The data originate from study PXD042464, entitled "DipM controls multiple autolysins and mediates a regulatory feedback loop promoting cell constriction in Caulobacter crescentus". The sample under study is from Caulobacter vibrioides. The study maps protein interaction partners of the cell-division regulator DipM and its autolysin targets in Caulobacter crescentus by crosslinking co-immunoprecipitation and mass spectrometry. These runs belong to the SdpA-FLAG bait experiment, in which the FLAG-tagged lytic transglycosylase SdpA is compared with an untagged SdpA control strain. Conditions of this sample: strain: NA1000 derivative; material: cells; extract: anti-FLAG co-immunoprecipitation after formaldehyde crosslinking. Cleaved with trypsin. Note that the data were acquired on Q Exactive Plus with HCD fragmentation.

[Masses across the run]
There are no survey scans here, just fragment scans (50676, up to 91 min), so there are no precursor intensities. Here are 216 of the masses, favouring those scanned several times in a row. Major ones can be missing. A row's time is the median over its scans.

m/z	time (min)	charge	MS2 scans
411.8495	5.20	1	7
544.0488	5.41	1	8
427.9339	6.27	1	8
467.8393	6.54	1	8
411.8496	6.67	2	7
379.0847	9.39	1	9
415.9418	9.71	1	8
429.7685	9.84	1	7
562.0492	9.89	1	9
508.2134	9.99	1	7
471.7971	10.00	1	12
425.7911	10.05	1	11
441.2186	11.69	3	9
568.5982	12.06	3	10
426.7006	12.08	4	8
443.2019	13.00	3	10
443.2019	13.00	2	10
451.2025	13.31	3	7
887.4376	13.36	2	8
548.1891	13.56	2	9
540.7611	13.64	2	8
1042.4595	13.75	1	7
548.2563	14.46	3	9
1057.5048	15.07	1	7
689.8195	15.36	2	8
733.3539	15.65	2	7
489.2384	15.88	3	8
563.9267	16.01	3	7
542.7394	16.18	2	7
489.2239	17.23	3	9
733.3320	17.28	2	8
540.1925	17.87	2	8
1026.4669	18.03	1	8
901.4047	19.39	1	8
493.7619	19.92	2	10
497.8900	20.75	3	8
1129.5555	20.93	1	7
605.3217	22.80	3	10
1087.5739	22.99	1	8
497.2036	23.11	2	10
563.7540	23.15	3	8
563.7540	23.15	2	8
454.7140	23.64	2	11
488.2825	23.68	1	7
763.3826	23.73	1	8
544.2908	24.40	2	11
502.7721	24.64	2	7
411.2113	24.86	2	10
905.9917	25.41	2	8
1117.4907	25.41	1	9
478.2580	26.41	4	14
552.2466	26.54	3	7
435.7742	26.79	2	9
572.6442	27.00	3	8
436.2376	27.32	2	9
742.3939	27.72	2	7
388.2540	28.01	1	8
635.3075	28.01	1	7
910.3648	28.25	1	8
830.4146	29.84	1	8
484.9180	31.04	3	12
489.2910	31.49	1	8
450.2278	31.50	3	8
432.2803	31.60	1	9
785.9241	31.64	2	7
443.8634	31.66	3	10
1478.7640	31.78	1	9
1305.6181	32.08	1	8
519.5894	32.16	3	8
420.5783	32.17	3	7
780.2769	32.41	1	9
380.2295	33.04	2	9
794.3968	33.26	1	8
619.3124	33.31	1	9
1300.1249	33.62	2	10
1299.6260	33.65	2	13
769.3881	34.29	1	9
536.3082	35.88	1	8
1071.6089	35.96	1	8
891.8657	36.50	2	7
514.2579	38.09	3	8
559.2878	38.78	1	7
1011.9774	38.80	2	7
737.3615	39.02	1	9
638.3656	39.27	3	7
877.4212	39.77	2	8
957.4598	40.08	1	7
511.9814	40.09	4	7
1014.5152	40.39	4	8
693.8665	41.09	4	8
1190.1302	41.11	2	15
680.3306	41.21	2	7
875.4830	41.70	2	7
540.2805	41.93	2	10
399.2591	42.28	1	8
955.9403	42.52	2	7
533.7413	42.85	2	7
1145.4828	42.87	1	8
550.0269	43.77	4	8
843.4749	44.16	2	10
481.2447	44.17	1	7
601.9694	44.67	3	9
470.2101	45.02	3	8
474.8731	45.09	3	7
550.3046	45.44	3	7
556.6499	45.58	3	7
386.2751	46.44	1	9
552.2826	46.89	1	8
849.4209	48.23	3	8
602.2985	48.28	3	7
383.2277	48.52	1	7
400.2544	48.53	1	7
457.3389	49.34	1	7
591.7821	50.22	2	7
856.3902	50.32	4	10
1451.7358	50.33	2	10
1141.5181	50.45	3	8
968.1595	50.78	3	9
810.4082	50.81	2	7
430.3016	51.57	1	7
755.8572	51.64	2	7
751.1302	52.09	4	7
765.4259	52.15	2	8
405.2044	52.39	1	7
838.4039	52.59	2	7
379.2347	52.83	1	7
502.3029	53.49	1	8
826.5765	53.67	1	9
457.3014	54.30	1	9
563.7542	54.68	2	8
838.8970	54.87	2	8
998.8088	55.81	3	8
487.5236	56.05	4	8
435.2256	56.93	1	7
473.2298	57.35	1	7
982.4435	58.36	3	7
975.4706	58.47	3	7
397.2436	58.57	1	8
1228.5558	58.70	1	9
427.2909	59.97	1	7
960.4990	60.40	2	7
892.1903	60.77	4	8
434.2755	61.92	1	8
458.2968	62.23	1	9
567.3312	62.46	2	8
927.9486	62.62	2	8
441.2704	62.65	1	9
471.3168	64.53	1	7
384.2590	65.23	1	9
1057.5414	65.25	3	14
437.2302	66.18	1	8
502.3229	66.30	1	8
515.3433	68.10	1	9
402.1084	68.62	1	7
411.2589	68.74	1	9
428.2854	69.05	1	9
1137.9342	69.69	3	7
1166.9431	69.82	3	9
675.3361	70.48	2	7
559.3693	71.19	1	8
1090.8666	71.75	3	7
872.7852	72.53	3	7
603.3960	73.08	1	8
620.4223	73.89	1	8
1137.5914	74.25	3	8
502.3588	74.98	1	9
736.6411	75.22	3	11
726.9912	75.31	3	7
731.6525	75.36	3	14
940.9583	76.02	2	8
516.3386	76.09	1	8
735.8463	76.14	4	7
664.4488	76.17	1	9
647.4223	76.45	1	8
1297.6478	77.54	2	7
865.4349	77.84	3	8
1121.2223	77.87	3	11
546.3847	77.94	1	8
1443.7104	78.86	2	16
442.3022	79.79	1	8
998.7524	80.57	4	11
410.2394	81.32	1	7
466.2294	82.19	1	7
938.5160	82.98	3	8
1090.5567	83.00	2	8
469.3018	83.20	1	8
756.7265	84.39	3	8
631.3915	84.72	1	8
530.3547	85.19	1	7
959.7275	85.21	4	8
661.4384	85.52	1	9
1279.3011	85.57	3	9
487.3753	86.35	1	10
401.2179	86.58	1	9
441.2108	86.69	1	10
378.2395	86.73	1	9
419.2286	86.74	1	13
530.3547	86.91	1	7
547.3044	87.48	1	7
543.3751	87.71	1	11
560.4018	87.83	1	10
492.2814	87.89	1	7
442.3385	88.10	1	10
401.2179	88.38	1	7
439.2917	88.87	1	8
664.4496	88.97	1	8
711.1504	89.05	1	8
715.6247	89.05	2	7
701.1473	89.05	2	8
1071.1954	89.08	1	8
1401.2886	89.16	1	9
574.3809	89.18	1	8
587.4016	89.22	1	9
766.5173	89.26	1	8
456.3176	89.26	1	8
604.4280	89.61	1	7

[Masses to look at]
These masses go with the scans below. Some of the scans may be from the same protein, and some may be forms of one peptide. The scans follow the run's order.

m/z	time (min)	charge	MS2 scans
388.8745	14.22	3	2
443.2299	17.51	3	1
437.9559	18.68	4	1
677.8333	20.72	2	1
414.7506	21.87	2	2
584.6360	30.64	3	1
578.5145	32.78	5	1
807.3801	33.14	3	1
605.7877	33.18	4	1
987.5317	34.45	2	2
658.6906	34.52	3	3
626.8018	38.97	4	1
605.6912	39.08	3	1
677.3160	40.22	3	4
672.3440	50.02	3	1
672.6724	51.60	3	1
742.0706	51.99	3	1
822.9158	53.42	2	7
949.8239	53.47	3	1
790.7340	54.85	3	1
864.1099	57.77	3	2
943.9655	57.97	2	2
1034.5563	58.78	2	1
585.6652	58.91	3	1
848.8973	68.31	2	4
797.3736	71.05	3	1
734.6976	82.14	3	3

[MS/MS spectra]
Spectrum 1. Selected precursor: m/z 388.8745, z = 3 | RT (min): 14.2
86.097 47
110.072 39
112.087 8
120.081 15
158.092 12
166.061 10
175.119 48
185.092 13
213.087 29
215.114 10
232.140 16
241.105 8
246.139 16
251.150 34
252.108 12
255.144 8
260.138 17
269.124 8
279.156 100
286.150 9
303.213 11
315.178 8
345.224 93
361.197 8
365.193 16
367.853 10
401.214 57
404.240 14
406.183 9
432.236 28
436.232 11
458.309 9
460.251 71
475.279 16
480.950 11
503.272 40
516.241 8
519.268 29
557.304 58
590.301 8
Fragment annotation:
y1+ +R	175.119
y2+ +G	232.140
y3+ +L	345.224
y4+ +D	460.251
y5+ +P	557.304
y5++	279.156
b2+ +IH	251.150
b3+ +N	365.193
b4+ +A	436.232
y1-NH3+	158.092
y2-NH3+	215.114
b5-H2O+	519.268
b5-H2O++	260.138
b6-H2O+	590.301
int. PD-CO	185.092
int. PD	213.087
int. HN	252.108
immonium L/I	86.097
immonium H	110.072
immonium R-NH3	112.087
Peptide call: IHNATAPDLGR, probability 99%

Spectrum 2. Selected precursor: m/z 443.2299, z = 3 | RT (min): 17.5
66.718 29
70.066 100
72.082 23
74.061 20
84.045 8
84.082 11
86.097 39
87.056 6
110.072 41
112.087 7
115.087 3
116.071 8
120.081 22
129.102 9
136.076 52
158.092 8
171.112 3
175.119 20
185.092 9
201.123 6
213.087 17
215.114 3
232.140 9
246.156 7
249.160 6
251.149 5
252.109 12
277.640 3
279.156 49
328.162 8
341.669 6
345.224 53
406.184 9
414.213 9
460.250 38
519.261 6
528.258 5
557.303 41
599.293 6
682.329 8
Relative to scan 1, the neutral mass is about 163.07 Da heavier. The peaks in common include that scan's y1+, y2+, y3+, y4+, y5+ and y5++. Moved by the same mass: that scan's b2+ to 414.213 (b3+ here), b3+ to 528.258 (b4+ here), b4+ to 599.293 (b5+ here).
Fragment annotation:
y1+ +R	175.119
y2+ +G	232.140
y3+ +L	345.224
y4+ +D	460.250
y5+ +P	557.303
y5++	279.156
b3+ +YIH	414.213
b4+ +N	528.258
b5+ +A	599.293
y1-NH3+	158.092
y2-NH3+	215.114
b6-H2O+	682.329
b6-H2O++	341.669
a2+	249.160
int. LG	171.112
int. PD-CO	185.092
int. PD	213.087
int. IH	251.149
int. HN	252.109
immonium P	70.066
immonium T	74.061
immonium L/I	86.097
immonium N	87.056
immonium H	110.072
immonium R-NH3	112.087
immonium Y	136.076
Peptide call: YIHNATAPDLGR, probability 99%

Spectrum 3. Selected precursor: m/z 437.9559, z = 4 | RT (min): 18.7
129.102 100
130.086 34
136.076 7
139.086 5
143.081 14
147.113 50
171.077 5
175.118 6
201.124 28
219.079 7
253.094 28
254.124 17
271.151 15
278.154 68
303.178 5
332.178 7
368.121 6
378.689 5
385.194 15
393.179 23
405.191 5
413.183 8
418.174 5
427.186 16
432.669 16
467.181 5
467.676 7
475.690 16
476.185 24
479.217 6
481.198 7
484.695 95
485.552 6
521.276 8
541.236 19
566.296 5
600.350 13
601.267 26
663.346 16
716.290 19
Fragment annotation:
y1+ +K	147.113
y2+ +M	278.154
y3+ +D	393.179
y4+ +K	521.276
b2+ +NR	271.151
b3+ +N	385.194
b5+ +TD	601.267
b6+ +D	716.290
b7++ +H	427.186
b8++ +D	484.695
b9++ +L	541.236
y1-H2O+	129.102
y1-NH3+	130.086
b2-NH3+	254.124
b7-H2O++	418.174
b8-H2O++	475.690
b8-NH3++	476.185
int. DH	253.094
int. DDH	368.121
Peptide call: NRNTDDHDLFKDMK, probability 99%

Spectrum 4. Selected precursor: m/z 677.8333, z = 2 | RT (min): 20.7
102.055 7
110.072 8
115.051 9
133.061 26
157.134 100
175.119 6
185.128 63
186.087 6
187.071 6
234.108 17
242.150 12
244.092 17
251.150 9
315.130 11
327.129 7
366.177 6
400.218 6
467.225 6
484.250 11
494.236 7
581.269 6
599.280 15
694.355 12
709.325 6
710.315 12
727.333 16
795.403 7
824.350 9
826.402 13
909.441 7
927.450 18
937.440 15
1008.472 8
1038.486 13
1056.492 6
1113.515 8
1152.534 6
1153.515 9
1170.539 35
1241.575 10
Fragment annotation:
y1+ +N	133.061
y2+ +T	234.108
y4+ +HL	484.250
y5+ +D	599.280
y6+ +Q	727.333
y7+ +V	826.402
y8+ +T	927.450
y9+ +E	1056.492
y10+ +G	1113.515
y11+ +G	1170.539
y12+ +A	1241.575
b2+ +LA	185.128
b3+ +G	242.150
b10+	1008.472
y1-H2O+	115.051
y4-NH3+	467.225
y5-H2O+	581.269
y6-H2O+	709.325
y6-NH3+	710.315
y8-H2O+	909.441
y9-H2O+	1038.486
y11-H2O+	1152.534
y11-NH3+	1153.515
a2+	157.134
int. AGG	186.087
int. GE	187.071
int. QD	244.092
int. HL	251.150
int. AGGE	315.130
int. DHL	366.177
int. QDHL	494.236
immonium E	102.055
immonium H	110.072
Peptide call: LAGGETVQDHLTN, probability 99%

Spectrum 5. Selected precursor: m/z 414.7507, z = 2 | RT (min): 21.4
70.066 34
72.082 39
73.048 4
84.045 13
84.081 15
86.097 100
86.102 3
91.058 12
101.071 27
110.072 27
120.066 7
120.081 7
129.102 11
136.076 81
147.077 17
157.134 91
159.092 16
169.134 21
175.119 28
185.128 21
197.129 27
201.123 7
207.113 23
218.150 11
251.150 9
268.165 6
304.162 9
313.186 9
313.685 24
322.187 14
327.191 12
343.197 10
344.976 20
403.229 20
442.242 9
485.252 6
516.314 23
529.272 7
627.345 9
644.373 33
Fragment annotation:
y1+ +R	175.119
y2+ +E	304.162
y3+ +V	403.229
y4+ +I	516.314
y5+ +Q	644.373
b2+ +AI	185.128
b3+ +Q	313.186
y5-NH3+	627.345
y5-H2O++	313.685
a2+	157.134
immonium V	72.082
immonium E-H2O	84.045
immonium L/I	86.097
immonium Q	101.071
Peptide call: AIQIVER, probability 99%

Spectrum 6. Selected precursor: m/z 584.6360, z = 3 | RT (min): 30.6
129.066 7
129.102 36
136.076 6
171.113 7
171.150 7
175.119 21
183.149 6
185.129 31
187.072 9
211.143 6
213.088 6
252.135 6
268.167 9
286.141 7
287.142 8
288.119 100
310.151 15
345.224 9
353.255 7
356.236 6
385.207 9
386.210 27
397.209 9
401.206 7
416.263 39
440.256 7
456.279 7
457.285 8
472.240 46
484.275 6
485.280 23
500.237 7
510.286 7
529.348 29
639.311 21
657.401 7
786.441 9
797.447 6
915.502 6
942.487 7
Fragment annotation:
y1+ +R	175.119
y3+ +LG	345.224
y4+ +A	416.263
y5+ +L	529.348
y6+ +Q	657.401
y7+ +E	786.441
y8+ +E	915.502
b3+ +TAH	310.151
b6+ +LTD	639.311
int. EEQL	500.237
Peptide call: TAHLTDPTEEQLALGR, probability 99%

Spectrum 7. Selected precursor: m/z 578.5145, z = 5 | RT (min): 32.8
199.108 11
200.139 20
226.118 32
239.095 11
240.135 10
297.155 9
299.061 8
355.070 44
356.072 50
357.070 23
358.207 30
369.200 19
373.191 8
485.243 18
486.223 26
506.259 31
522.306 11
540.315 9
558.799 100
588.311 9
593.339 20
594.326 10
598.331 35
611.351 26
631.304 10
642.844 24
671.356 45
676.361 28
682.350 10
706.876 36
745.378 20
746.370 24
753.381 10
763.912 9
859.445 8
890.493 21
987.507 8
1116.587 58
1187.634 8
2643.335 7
Fragment annotation:
y3+ +GHR	369.200
y4+ +H	506.259
y6+ +AV	676.361
y8+ +TI	890.493
y10+ +PE	1116.587
y10++	558.799
y11+ +A	1187.634
y12++ +P	642.844
y13++ +G	671.356
y14++ +A	706.876
y18+++	598.331
b2+ +AK	200.139
b6+	540.315
b7+ +A	611.351
b6-H2O+	522.306
b7-H2O+	593.339
int. TP	199.108
int. AGP	226.118
int. PAA	240.135
int. AGPA	297.155
int. PTATD	486.223
Peptide call: AKTPAAAPTATDPVAIAGPAPETIAVHGHR, probability 90%

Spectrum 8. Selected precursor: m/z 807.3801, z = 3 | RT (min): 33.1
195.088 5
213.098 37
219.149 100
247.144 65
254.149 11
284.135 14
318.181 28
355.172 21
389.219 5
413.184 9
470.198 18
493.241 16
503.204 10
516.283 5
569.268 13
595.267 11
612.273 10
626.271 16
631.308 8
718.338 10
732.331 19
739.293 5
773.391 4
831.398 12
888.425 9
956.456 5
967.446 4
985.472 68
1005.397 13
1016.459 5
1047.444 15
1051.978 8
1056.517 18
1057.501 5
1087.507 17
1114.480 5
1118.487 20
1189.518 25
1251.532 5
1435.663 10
Fragment annotation:
y2+ +GH	213.098
y3+ +A	284.135
y4+ +A	355.172
y5+ +D	470.198
y6+ +V	569.268
y7+ +Y	732.331
y8+ +V	831.398
y9+ +G	888.425
y10+ +P	985.472
y10++	493.241
y11+ +A	1056.517
y20++	1016.459
y21++ +A	1051.978
y22++ +A	1087.507
b2+ +FV	247.144
b3+ +A	318.181
b4+ +A	389.219
b11+	1114.480
b12+ +H	1251.532
b12++	626.271
b14+ +LA	1435.663
b14++	718.338
y2-H2O+	195.088
a2+	219.149
int. PGV	254.149
int. PGVYV	516.283
int. PGVYVD	631.308
Peptide call: FVAATDAGHDEHLAPGVYVDAAGH, probability 99%

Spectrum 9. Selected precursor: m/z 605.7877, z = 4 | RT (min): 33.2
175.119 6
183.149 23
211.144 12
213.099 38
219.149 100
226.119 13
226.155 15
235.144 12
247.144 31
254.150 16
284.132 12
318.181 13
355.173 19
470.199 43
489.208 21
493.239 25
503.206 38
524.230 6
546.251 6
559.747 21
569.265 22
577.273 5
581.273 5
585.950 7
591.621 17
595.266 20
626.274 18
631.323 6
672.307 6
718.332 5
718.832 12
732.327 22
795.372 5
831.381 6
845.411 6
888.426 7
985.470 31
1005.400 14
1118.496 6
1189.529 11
The same neutral mass as scan 8, at another charge and at about the same time. The peaks in common include that scan's y3+, y4+, y5+, y6+, y7+, y9+, y10+ and y10++.
Fragment annotation:
y2+ +GH	213.099
y3+ +A	284.132
y4+ +A	355.173
y5+ +D	470.199
y6+ +V	569.265
y7+ +Y	732.327
y9+ +GV	888.426
y10+ +P	985.470
y10++	493.239
b2+ +FV	247.144
b3+ +A	318.181
b12++	626.274
b14++ +LA	718.332
b16++ +PG	795.372
a2+	219.149
int. APG	226.119
int. PGV	254.150
Peptide call: FVAATDAGHDEHLAPGVYVDAAGH, probability 99%

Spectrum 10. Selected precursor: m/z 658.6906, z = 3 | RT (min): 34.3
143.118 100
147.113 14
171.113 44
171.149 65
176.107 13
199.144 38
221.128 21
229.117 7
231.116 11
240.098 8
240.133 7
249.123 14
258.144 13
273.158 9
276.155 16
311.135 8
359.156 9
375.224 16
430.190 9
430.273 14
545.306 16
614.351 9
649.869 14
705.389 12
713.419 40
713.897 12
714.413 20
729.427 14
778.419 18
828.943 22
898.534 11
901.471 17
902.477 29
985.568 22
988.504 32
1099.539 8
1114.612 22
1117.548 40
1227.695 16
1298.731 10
Fragment annotation:
y1+ +K	147.113
y2+ +E	276.155
y3+ +V	375.224
y7+	713.419
y9+ +GK	898.534
y10+ +S	985.568
y11+ +E	1114.612
y12+ +L	1227.695
y12++	614.351
y13+ +A	1298.731
y13++	649.869
y14++ +Q	713.897
y15++ +E	778.419
y16++ +T	828.943
y17++ +F	902.477
b2+ +AV	171.113
y2-H2O+	258.144
y14-NH3++	705.389
a2+	143.118
int. FT-CO	221.128
int. VE	229.117
int. PAA	240.133
int. FT	249.123
int. SGK	273.158
int. TEQ	359.156
int. TEQA	430.190
Peptide call: AVFTEQALESGKPAAVVEK, probability 99%
Likely interfering peptide: VVESGDALDAIAR (2+), giving b2+ 199.144, y5+ 545.306, y7+ 729.427, y9+ 901.471, y10+ 988.504, y11+ 1117.548

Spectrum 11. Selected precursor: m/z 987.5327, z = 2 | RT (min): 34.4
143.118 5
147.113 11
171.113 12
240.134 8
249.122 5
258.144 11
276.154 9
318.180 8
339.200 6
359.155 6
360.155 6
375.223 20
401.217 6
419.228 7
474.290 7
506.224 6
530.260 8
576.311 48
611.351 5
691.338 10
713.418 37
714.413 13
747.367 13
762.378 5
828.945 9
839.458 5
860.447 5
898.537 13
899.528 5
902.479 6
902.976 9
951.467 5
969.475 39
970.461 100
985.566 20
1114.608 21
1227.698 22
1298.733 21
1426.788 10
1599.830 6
The same neutral mass as scan 10, in a different charge state and at about the same time. Recurring here: scan 10's y7+, y9+, y10+, y11+, y12+, y13+, y16++ and y17++.
Fragment annotation:
y1+ +K	147.113
y2+ +E	276.154
y3+ +V	375.223
y4+ +V	474.290
y7+ +PAA	713.418
y9+ +GK	898.537
y10+ +S	985.566
y11+ +E	1114.608
y12+ +L	1227.698
y13+ +A	1298.733
y14+ +Q	1426.788
y16++ +TE	828.945
y17++ +F	902.479
b2+ +AV	171.113
b3+ +F	318.180
b4+ +T	419.228
b7+ +EQA	747.367
b8+ +L	860.447
b16+	1599.830
y2-H2O+	258.144
b4-H2O+	401.217
b5-H2O+	530.260
a2+	143.118
int. PAA	240.134
int. FT	249.122
int. PAAV	339.200
int. TEQ	359.155
int. FTEQ	506.224
y17++ isotope	902.976
Peptide call: AVFTEQALESGKPAAVVEK, probability 99%

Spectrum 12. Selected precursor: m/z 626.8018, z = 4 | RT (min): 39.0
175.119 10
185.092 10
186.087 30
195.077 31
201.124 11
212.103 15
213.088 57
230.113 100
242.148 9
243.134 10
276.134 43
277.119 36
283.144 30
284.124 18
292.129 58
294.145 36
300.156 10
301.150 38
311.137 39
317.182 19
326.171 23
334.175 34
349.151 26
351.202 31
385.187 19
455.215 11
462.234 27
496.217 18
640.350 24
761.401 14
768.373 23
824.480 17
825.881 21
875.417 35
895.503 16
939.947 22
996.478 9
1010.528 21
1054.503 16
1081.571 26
Fragment annotation:
y1+ +R	175.119
y5+	640.350
y7+ +AL	824.480
y8+ +A	895.503
y9+ +D	1010.528
y10+ +A	1081.571
y14++	768.373
y15++ +D	825.881
y16++ +V	875.417
y17++ +E	939.947
y18++ +L	996.478
b2+ +TQ	230.113
b3+ +A	301.150
b2-H2O+	212.103
b2-NH3+	213.088
b3-H2O+	283.144
b3-NH3+	284.124
int. LS	201.124
int. LE	243.134
int. PDL	326.171
int. PDLE	455.215
Peptide call: TQAPDLEVDGEMHADAALSQHLR, probability 99%

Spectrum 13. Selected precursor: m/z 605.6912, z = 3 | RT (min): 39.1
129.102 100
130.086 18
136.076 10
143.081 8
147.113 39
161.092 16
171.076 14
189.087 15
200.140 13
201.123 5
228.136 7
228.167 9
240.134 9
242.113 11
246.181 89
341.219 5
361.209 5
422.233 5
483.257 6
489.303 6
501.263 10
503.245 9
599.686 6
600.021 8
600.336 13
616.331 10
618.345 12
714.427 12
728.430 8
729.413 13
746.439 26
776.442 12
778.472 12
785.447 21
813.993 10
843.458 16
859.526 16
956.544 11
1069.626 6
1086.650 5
Fragment annotation:
y7+	729.413
y8+ +N	843.458
y8++	422.233
y9+ +I	956.544
b8+	859.526
b10+ +IN	1086.650
b15++	785.447
b10-NH3+	1069.626
b15-H2O++	776.442
precursor-H2O+++	599.686
precursor-NH3+++	600.021
Peptide call: [Acetyl]-RPKPVAAPINALADLAR, probability 90%

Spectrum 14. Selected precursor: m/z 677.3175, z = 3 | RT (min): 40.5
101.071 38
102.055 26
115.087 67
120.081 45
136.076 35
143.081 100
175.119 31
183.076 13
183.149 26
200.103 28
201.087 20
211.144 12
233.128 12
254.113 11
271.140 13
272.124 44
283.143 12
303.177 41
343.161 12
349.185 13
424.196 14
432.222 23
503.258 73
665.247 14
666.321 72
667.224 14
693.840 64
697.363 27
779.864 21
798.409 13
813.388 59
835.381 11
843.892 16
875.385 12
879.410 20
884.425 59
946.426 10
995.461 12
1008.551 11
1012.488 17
Fragment annotation: no assignments
Peptide call: unknown

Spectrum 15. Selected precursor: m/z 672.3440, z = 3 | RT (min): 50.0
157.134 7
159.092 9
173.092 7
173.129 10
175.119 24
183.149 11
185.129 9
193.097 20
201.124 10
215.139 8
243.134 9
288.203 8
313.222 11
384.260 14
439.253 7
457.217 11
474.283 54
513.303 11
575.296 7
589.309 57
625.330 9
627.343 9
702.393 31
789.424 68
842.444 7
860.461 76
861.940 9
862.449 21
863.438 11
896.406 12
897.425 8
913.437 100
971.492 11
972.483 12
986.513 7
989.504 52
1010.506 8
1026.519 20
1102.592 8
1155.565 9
Fragment annotation:
y1+ +R	175.119
y2+ +L	288.203
y3+ +W	474.283
y4+ +D	589.309
y5+ +I	702.393
y6+ +S	789.424
y7+ +A	860.461
y8+ +E	989.504
y9+ +I	1102.592
b3+ +KAL	313.222
b4+ +A	384.260
b5+ +E	513.303
b6+ +N	627.343
b9+ +NGD	913.437
b9++	457.217
b10+ +I	1026.519
b11+ +E	1155.565
y7-H2O+	842.444
y8-H2O+	971.492
y8-NH3+	972.483
b9-NH3+	896.406
int. AL-CO	157.134
int. SI-CO	173.129
int. AL	185.129
int. SI	201.124
int. IE-CO	215.139
int. IE	243.134
immonium W	159.092
Peptide call: KALAENNGDIEASIDWLR, probability 99%

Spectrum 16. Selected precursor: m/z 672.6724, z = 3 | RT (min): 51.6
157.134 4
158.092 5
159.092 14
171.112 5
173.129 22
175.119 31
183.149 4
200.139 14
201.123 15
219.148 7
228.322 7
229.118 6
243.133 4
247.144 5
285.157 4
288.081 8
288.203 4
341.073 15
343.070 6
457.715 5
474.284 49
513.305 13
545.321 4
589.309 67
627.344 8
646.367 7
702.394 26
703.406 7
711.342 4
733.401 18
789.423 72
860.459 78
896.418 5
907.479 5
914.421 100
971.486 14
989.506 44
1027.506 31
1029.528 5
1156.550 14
Compared with scan 15, this peptide measures about 0.99 Da heavier. Shared peaks include that scan's y1+, y2+, y3+, y4+, y5+, y6+, y7+ and y8+. Shifted by that mass, divided by the ion's charge: scan 15's b9+ to 914.421, b9++ to 457.715, b10+ to 1027.506, b11+ to 1156.550.
Fragment annotation:
y1+ +R	175.119
y2+ +L	288.203
y3+ +W	474.284
y4+ +D	589.309
y5+ +I	702.394
y6+ +S	789.423
y7+ +A	860.459
y8+ +E	989.506
b2+ +KA	200.139
b5+ +LAE	513.305
b6+ +N	627.344
b9+ +N[Deamidated]GD	914.421
b9++	457.715
b10+ +I	1027.506
b11+ +E	1156.550
y1-NH3+	158.092
y8-H2O+	971.486
b9-H2O+	896.418
int. SI-CO	173.129
int. SI	201.123
int. DI	229.118
int. IE	243.133
int. N[Deamidated]GD	288.081
immonium W	159.092
Peptide call: KALAENN[Deamidated]GDIEASIDWLR, probability 90%

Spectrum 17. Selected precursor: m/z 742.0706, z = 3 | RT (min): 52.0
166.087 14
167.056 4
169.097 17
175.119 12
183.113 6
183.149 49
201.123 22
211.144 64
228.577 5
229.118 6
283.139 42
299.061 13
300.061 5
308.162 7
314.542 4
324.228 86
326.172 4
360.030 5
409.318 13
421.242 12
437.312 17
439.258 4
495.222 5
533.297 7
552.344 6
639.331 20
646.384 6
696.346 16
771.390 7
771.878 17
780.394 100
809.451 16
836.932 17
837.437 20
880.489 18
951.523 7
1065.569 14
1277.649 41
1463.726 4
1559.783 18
Fragment annotation:
y1+ +R	175.119
y4+ +ETK	533.297
y5+ +L	646.384
y6+ +Y	809.451
y7+ +A	880.489
y8+ +A	951.523
y9+ +N	1065.569
y11+ +PD	1277.649
y11++	639.331
y12++ +N	696.346
y14+ +PA	1559.783
y14++	780.394
y15++ +I	836.932
b2+ +EV	229.118
b3+ +P	326.172
b4+ +L	439.258
b5+ +L	552.344
y14-H2O++	771.390
y14-NH3++	771.878
b3-H2O+	308.162
b4-H2O+	421.242
a2+	201.123
int. PA	169.097
int. PL-CO	183.149
int. PL	211.144
int. PAN	283.139
int. PLL	324.228
int. PLLI	437.312
int. PANPD	495.222
y15++ isotope	837.437
Peptide call: EVPLLIPANPDNAAYLETKR, probability 99%

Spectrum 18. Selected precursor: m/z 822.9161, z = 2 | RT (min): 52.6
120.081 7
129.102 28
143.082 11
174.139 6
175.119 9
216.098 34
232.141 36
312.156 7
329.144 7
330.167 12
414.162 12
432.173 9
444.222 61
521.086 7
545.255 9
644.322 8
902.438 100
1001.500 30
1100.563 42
Fragment annotation:
y1+ +R	175.119
y2+ +G	232.141
y4+ +PD	444.222
y8+	902.438
y9+ +V	1001.500
y10+ +V	1100.563
b2+ +SQ	216.098
b4+ +SE	432.173
b5+ +I	545.255
b6+ +V	644.322
b4-H2O+	414.162
int. SEI-H2O	312.156
int. SEI	330.167
immonium F	120.081
Peptide call: SQSEIVVPVFDPDGR, probability 99%

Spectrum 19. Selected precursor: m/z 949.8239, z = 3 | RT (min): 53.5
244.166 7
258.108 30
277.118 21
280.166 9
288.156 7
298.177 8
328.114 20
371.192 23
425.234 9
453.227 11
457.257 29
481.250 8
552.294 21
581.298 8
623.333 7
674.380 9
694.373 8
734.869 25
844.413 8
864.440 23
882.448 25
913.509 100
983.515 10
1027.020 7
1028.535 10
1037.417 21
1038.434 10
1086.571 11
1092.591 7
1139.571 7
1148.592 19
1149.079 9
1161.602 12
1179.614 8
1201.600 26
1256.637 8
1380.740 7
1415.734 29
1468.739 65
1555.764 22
Fragment annotation:
y5+	674.380
y8+ +PAA	913.509
y8++	457.257
y9+ +D	1028.535
y11+ +DL	1256.637
y13+ +PD	1468.739
y13++	734.869
y14+ +S	1555.764
y18++	983.515
y19++ +S	1027.020
y22++ +AAT	1148.592
b4+	453.227
b5+ +V	552.294
b6+ +A	623.333
b7+ +A	694.373
b9+ +TS	882.448
b11+ +PL	1092.591
b12+ +S	1179.614
y22-H2O++	1139.571
b9-H2O+	864.440
b10-H2O++	481.250
b12-H2O+	1161.602
b12-H2O++	581.298
a4+	425.234
int. SPL-H2O	280.166
int. SLS	288.156
int. SPL	298.177
int. PDD	328.114
Peptide call: IAMHVAATSPLSLSPDDLDPAAIEREK, probability 99%
Likely interfering peptide: AGEIITIDGSTGDILAGAPK (2+), giving y2+ 244.166, b3+ 258.108, b4+ 371.192, y12+ 1086.571, y13+ 1201.600, y15+ 1415.734

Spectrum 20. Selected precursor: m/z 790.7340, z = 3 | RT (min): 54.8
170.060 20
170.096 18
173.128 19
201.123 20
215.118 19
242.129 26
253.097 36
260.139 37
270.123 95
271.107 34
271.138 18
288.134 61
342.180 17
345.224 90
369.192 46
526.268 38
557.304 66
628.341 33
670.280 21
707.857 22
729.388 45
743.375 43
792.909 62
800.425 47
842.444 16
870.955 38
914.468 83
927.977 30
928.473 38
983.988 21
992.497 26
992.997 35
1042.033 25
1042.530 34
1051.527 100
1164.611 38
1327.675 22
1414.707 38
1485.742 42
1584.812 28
Fragment annotation:
y3+ +LGR	345.224
y5+ +PD	557.304
y6+ +A	628.341
y7+ +T	729.388
y8+ +A	800.425
y9+ +N	914.468
y10+ +H	1051.527
y10++	526.268
y11+ +I	1164.611
y12+ +Y	1327.675
y13+ +S	1414.707
y13++	707.857
y14+ +A	1485.742
y14++	743.375
y15+ +V	1584.812
y15++	792.909
y16++ +V	842.444
y17++ +G	870.955
y18++ +N	927.977
y19++ +E	992.497
y20++ +V	1042.033
b2+ +WT	288.134
y19-NH3++	983.988
b2-H2O+	270.123
b3-H2O+	369.192
b6-NH3+	670.280
a2+	260.139
int. TV-CO	173.128
int. TV	201.123
int. NGV	271.138
y18++ isotope	928.473
y19++ isotope	992.997
y20++ isotope	1042.530
Peptide call: WTVENGVVASYIHNATAPDLGR, probability 99%

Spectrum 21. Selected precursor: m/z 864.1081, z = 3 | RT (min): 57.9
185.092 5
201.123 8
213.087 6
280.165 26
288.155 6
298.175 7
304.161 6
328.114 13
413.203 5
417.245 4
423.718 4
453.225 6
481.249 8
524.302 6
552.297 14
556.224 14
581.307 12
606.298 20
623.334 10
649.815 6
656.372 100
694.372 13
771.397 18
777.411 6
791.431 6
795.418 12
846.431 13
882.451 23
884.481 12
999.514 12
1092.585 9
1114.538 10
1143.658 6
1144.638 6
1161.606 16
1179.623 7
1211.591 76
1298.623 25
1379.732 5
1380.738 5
Compared with scan 19, the neutral mass is about 257.15 Da lighter. Recurring here: scan 19's b4+, b5+, b6+, b7+, b9+, b11+ and b12+. Moved by the same mass, divided by the ion's charge: scan 19's y8+ to 656.372 (y6+ here), y9+ to 771.397 (y7+ here), y13+ to 1211.591 (y11+ here), y13++ to 606.298 (y11++ here), y14+ to 1298.623 (y12+ here).
Fragment annotation:
y2+ +ER	304.161
y3+ +I	417.245
y5++ +AA	280.165
y6+ +P	656.372
y7+ +D	771.397
y8+ +L	884.481
y9+ +D	999.514
y10+ +D	1114.538
y11+ +P	1211.591
y11++	606.298
y12+ +S	1298.623
y12++	649.815
b4+	453.225
b5+ +V	552.297
b6+ +A	623.334
b7+ +A	694.372
b8+ +T	795.418
b9+ +S	882.451
b11+ +PL	1092.585
b12+ +S	1179.623
b14+ +LS	1379.732
y16-NH3++	846.431
b8-H2O+	777.411
b10-H2O++	481.249
b12-H2O+	1161.606
b12-H2O++	581.307
a5+	524.302
int. SP	185.092
int. LS	201.123
int. PD	213.087
int. SLS	288.155
int. SPL	298.175
int. PDD	328.114
int. LSPD	413.203
int. PDDLD	556.224
b14+ isotope	1380.738
Peptide call: IAMHVAATSPLSLSPDDLDPAAIER, probability 99%

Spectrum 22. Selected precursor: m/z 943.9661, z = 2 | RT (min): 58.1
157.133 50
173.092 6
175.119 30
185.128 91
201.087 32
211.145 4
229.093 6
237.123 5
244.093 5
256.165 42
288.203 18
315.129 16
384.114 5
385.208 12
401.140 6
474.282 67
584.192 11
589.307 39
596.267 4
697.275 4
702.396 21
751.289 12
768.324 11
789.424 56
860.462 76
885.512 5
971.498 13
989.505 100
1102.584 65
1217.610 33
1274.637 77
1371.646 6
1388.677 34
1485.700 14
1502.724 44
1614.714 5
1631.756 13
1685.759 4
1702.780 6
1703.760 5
Compared with scan 15, the neutral mass is about 128.09 Da lighter. Shared peaks include scan 15's y2+, y3+, y4+, y5+, y6+, y7+, y8+ and y9+. Moved by the same mass: scan 15's b3+ to 185.128 (b2+ here), b4+ to 256.165 (b3+ here), b5+ to 385.208 (b4+ here).
Fragment annotation:
y1+ +R	175.119
y2+ +L	288.203
y3+ +W	474.282
y4+ +D	589.307
y5+ +I	702.396
y6+ +S	789.424
y7+ +A	860.462
y8+ +E	989.505
y9+ +I	1102.584
y10+ +D	1217.610
y11+ +G	1274.637
y12+ +N	1388.677
y13+ +N	1502.724
y14+ +E	1631.756
b2+ +AL	185.128
b3+ +A	256.165
b4+ +E	385.208
y8-H2O+	971.498
y12-NH3+	1371.646
y13-NH3+	1485.700
b6-NH3+	596.267
a2+	157.133
int. AE-CO	173.092
int. AE	201.087
int. NN	229.093
int. EN	244.093
int. AEN	315.129
int. NNGD	401.140
Peptide call: ALAENNGDIEASIDWLR, probability 99%

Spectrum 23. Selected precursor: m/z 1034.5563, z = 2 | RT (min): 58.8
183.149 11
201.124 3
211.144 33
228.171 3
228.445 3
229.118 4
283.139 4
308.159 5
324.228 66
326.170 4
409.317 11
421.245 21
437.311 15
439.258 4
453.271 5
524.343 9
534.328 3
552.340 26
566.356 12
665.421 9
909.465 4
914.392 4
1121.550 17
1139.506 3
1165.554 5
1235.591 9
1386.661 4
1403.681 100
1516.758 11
Against scan 17, this peptide measures about 156.09 Da lighter. Recurring here: that scan's b2+, b3+, b4+ and b5+. Moved by the same mass: that scan's y9+ to 909.465 (y8+ here), y11+ to 1121.550 (y10+ here), y14+ to 1403.681 (y13+ here).
Fragment annotation:
y8+	909.465
y10+ +PD	1121.550
y11+ +N	1235.591
y13+ +PA	1403.681
y14+ +I	1516.758
b2+ +EV	229.118
b3+ +P	326.170
b4+ +L	439.258
b5+ +L	552.340
b6+ +I	665.421
y13-NH3+	1386.661
b3-H2O+	308.159
b4-H2O+	421.245
b5-H2O+	534.328
a2+	201.124
a5+	524.343
int. PL-CO	183.149
int. PL	211.144
int. PAN	283.139
int. PLL	324.228
int. PLLI	437.311
Peptide call: EVPLLIPANPDNAAYLETK, probability 90%

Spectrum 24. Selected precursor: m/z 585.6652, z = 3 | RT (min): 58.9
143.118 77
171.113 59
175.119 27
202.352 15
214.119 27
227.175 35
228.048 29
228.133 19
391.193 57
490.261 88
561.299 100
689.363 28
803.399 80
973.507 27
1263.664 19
Fragment annotation:
y1+ +R	175.119
y3+ +SE	391.193
y4+ +V	490.261
y5+ +A	561.299
y6+ +Q	689.363
y7+ +N	803.399
y9+ +AV	973.507
b2+ +GI	171.113
a2+	143.118
int. VN	214.119
int. NL	228.133
Peptide call: GIVNLTALAVNQAVSER, probability 99%

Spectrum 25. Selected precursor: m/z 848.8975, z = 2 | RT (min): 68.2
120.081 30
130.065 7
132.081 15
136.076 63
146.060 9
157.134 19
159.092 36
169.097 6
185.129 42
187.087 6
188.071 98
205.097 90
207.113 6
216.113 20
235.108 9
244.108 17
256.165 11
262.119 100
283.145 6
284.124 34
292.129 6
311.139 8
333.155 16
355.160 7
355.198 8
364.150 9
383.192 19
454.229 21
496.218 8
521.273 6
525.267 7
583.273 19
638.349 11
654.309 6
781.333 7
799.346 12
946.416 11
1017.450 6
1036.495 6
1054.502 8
Fragment annotation: no assignments
Peptide call: unidentified

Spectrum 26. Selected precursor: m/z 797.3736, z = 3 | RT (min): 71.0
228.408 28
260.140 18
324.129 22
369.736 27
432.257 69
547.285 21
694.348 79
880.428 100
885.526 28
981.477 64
Fragment annotation:
y4+	432.257
y5+ +D	547.285
y6+ +F	694.348
y7+ +W	880.428
y8+ +T	981.477
b3+ +DAH	324.129
Peptide call: DAHLIDDASGIDWTWFDGISR, probability 90%

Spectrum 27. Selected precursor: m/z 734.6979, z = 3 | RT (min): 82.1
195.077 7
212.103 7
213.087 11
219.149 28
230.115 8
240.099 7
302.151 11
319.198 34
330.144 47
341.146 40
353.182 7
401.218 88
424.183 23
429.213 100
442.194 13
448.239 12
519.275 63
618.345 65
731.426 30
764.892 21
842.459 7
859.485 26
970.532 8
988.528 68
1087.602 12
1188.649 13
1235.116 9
Fragment annotation:
y3+ +TAK	319.198
y4+ +E	448.239
y5+ +A	519.275
y6+ +V	618.345
y7+ +L	731.426
y8+ +Q	859.485
y9+ +E	988.528
y10+ +V	1087.602
y11+ +T	1188.649
y14++ +PDQ	764.892
b3+ +[Gln->pyro-Glu]-QAF	330.144
b4+ +V	429.213
y8-NH3+	842.459
a3+	302.151
a4+	401.218
int. NP	212.103
int. PD	213.087
int. QT	230.115
int. PDQ	341.146
int. PDQT	442.194
Peptide call: [Gln->pyro-Glu]-QAFVMNPDQTVEQLVAETAK, probability 99%

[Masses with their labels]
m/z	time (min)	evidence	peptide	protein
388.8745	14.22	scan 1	IHNATAPDLGR	tsf
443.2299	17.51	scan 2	YIHNATAPDLGR	tsf
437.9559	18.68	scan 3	NRNTDDHDLFKDMK	Exported protein (A0A0H3C6U0)
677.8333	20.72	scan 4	LAGGETVQDHLTN	tsf
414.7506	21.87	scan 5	AIQIVER	ispH
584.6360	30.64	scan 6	TAHLTDPTEEQLALGR	BetA-family choline dehydrogenase (A0A0H3C822)
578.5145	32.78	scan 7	AKTPAAAPTATDPVAIAGPAPETIAVHGHR	Zinc-finger domain protein (A0A0H3C5C9)
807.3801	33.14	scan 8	FVAATDAGHDEHLAPGVYVDAAGH	Zinc-finger domain protein (A0A0H3C5C9)
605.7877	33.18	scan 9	FVAATDAGHDEHLAPGVYVDAAGH	Zinc-finger domain protein (A0A0H3C5C9)
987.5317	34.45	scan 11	AVFTEQALESGKPAAVVEK	tsf
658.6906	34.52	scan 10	AVFTEQALESGKPAAVVEK	tsf
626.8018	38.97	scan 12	TQAPDLEVDGEMHADAALSQHLR	NADP-dependent malic enzyme (A0A0H3CCV7)
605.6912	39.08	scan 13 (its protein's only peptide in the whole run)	[Acetyl]-RPKPVAAPINALADLAR	WecE-family pyridoxal phosphate-dependent enzyme (A0A0H3CCR7) (rests on one peptide)
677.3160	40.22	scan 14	unassigned	-
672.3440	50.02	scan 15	KALAENNGDIEASIDWLR	tsf
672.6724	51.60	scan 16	KALAENN[Deamidated]GDIEASIDWLR	tsf
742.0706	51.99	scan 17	EVPLLIPANPDNAAYLETKR	ribA
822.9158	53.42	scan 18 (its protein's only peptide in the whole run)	SQSEIVVPVFDPDGR	GAF domain-containing protein (A0A0H3CA94) (rests on one peptide)
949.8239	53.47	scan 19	IAMHVAATSPLSLSPDDLDPAAIEREK	tsf
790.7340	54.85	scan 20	WTVENGVVASYIHNATAPDLGR	tsf
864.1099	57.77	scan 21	IAMHVAATSPLSLSPDDLDPAAIER	tsf
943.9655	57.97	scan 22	ALAENNGDIEASIDWLR	tsf
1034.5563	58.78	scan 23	EVPLLIPANPDNAAYLETK	ribA
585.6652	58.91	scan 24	GIVNLTALAVNQAVSER	NADP-dependent malic enzyme (A0A0H3CCV7)
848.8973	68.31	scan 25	unassigned	-
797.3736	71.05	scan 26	DAHLIDDASGIDWTWFDGISR	ispH
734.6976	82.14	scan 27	[Gln->pyro-Glu]-QAFVMNPDQTVEQLVAETAK	tsf

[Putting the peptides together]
- Scans 1, 2, 4, 10, 11, 15, 16, 19, 20, 21, 22 and 27: 10 peptides of Elongation factor Ts (tsf, B8GWS2). These scans cover residues 25-42, 119-131, 148-169, 192-237 and 255-274 of its 312 residues.
- Scans 5 and 26: 2 peptides of 4-hydroxy-3-methylbut-2-enyl diphosphate reductase (ispH, Q9A345). These scans cover residues 28-34 and 250-270 of its 319 residues.
- Scans 7, 8 and 9: 2 peptides of Zinc-finger domain protein (CCNA_00189, A0A0H3C5C9). These scans cover residues 2-31 and 65-88 of its 88 residues.
- Scans 12 and 24: 2 peptides of NADP-dependent malic enzyme (CCNA_02704, A0A0H3CCV7). These scans cover residues 655-677 and 739-755 of its 758 residues.
- Scans 17 and 23: 2 peptides of Multifunctional fusion protein (ribA, A0A0H3C6U2). These scans cover residues 370-389 of its 400 residues.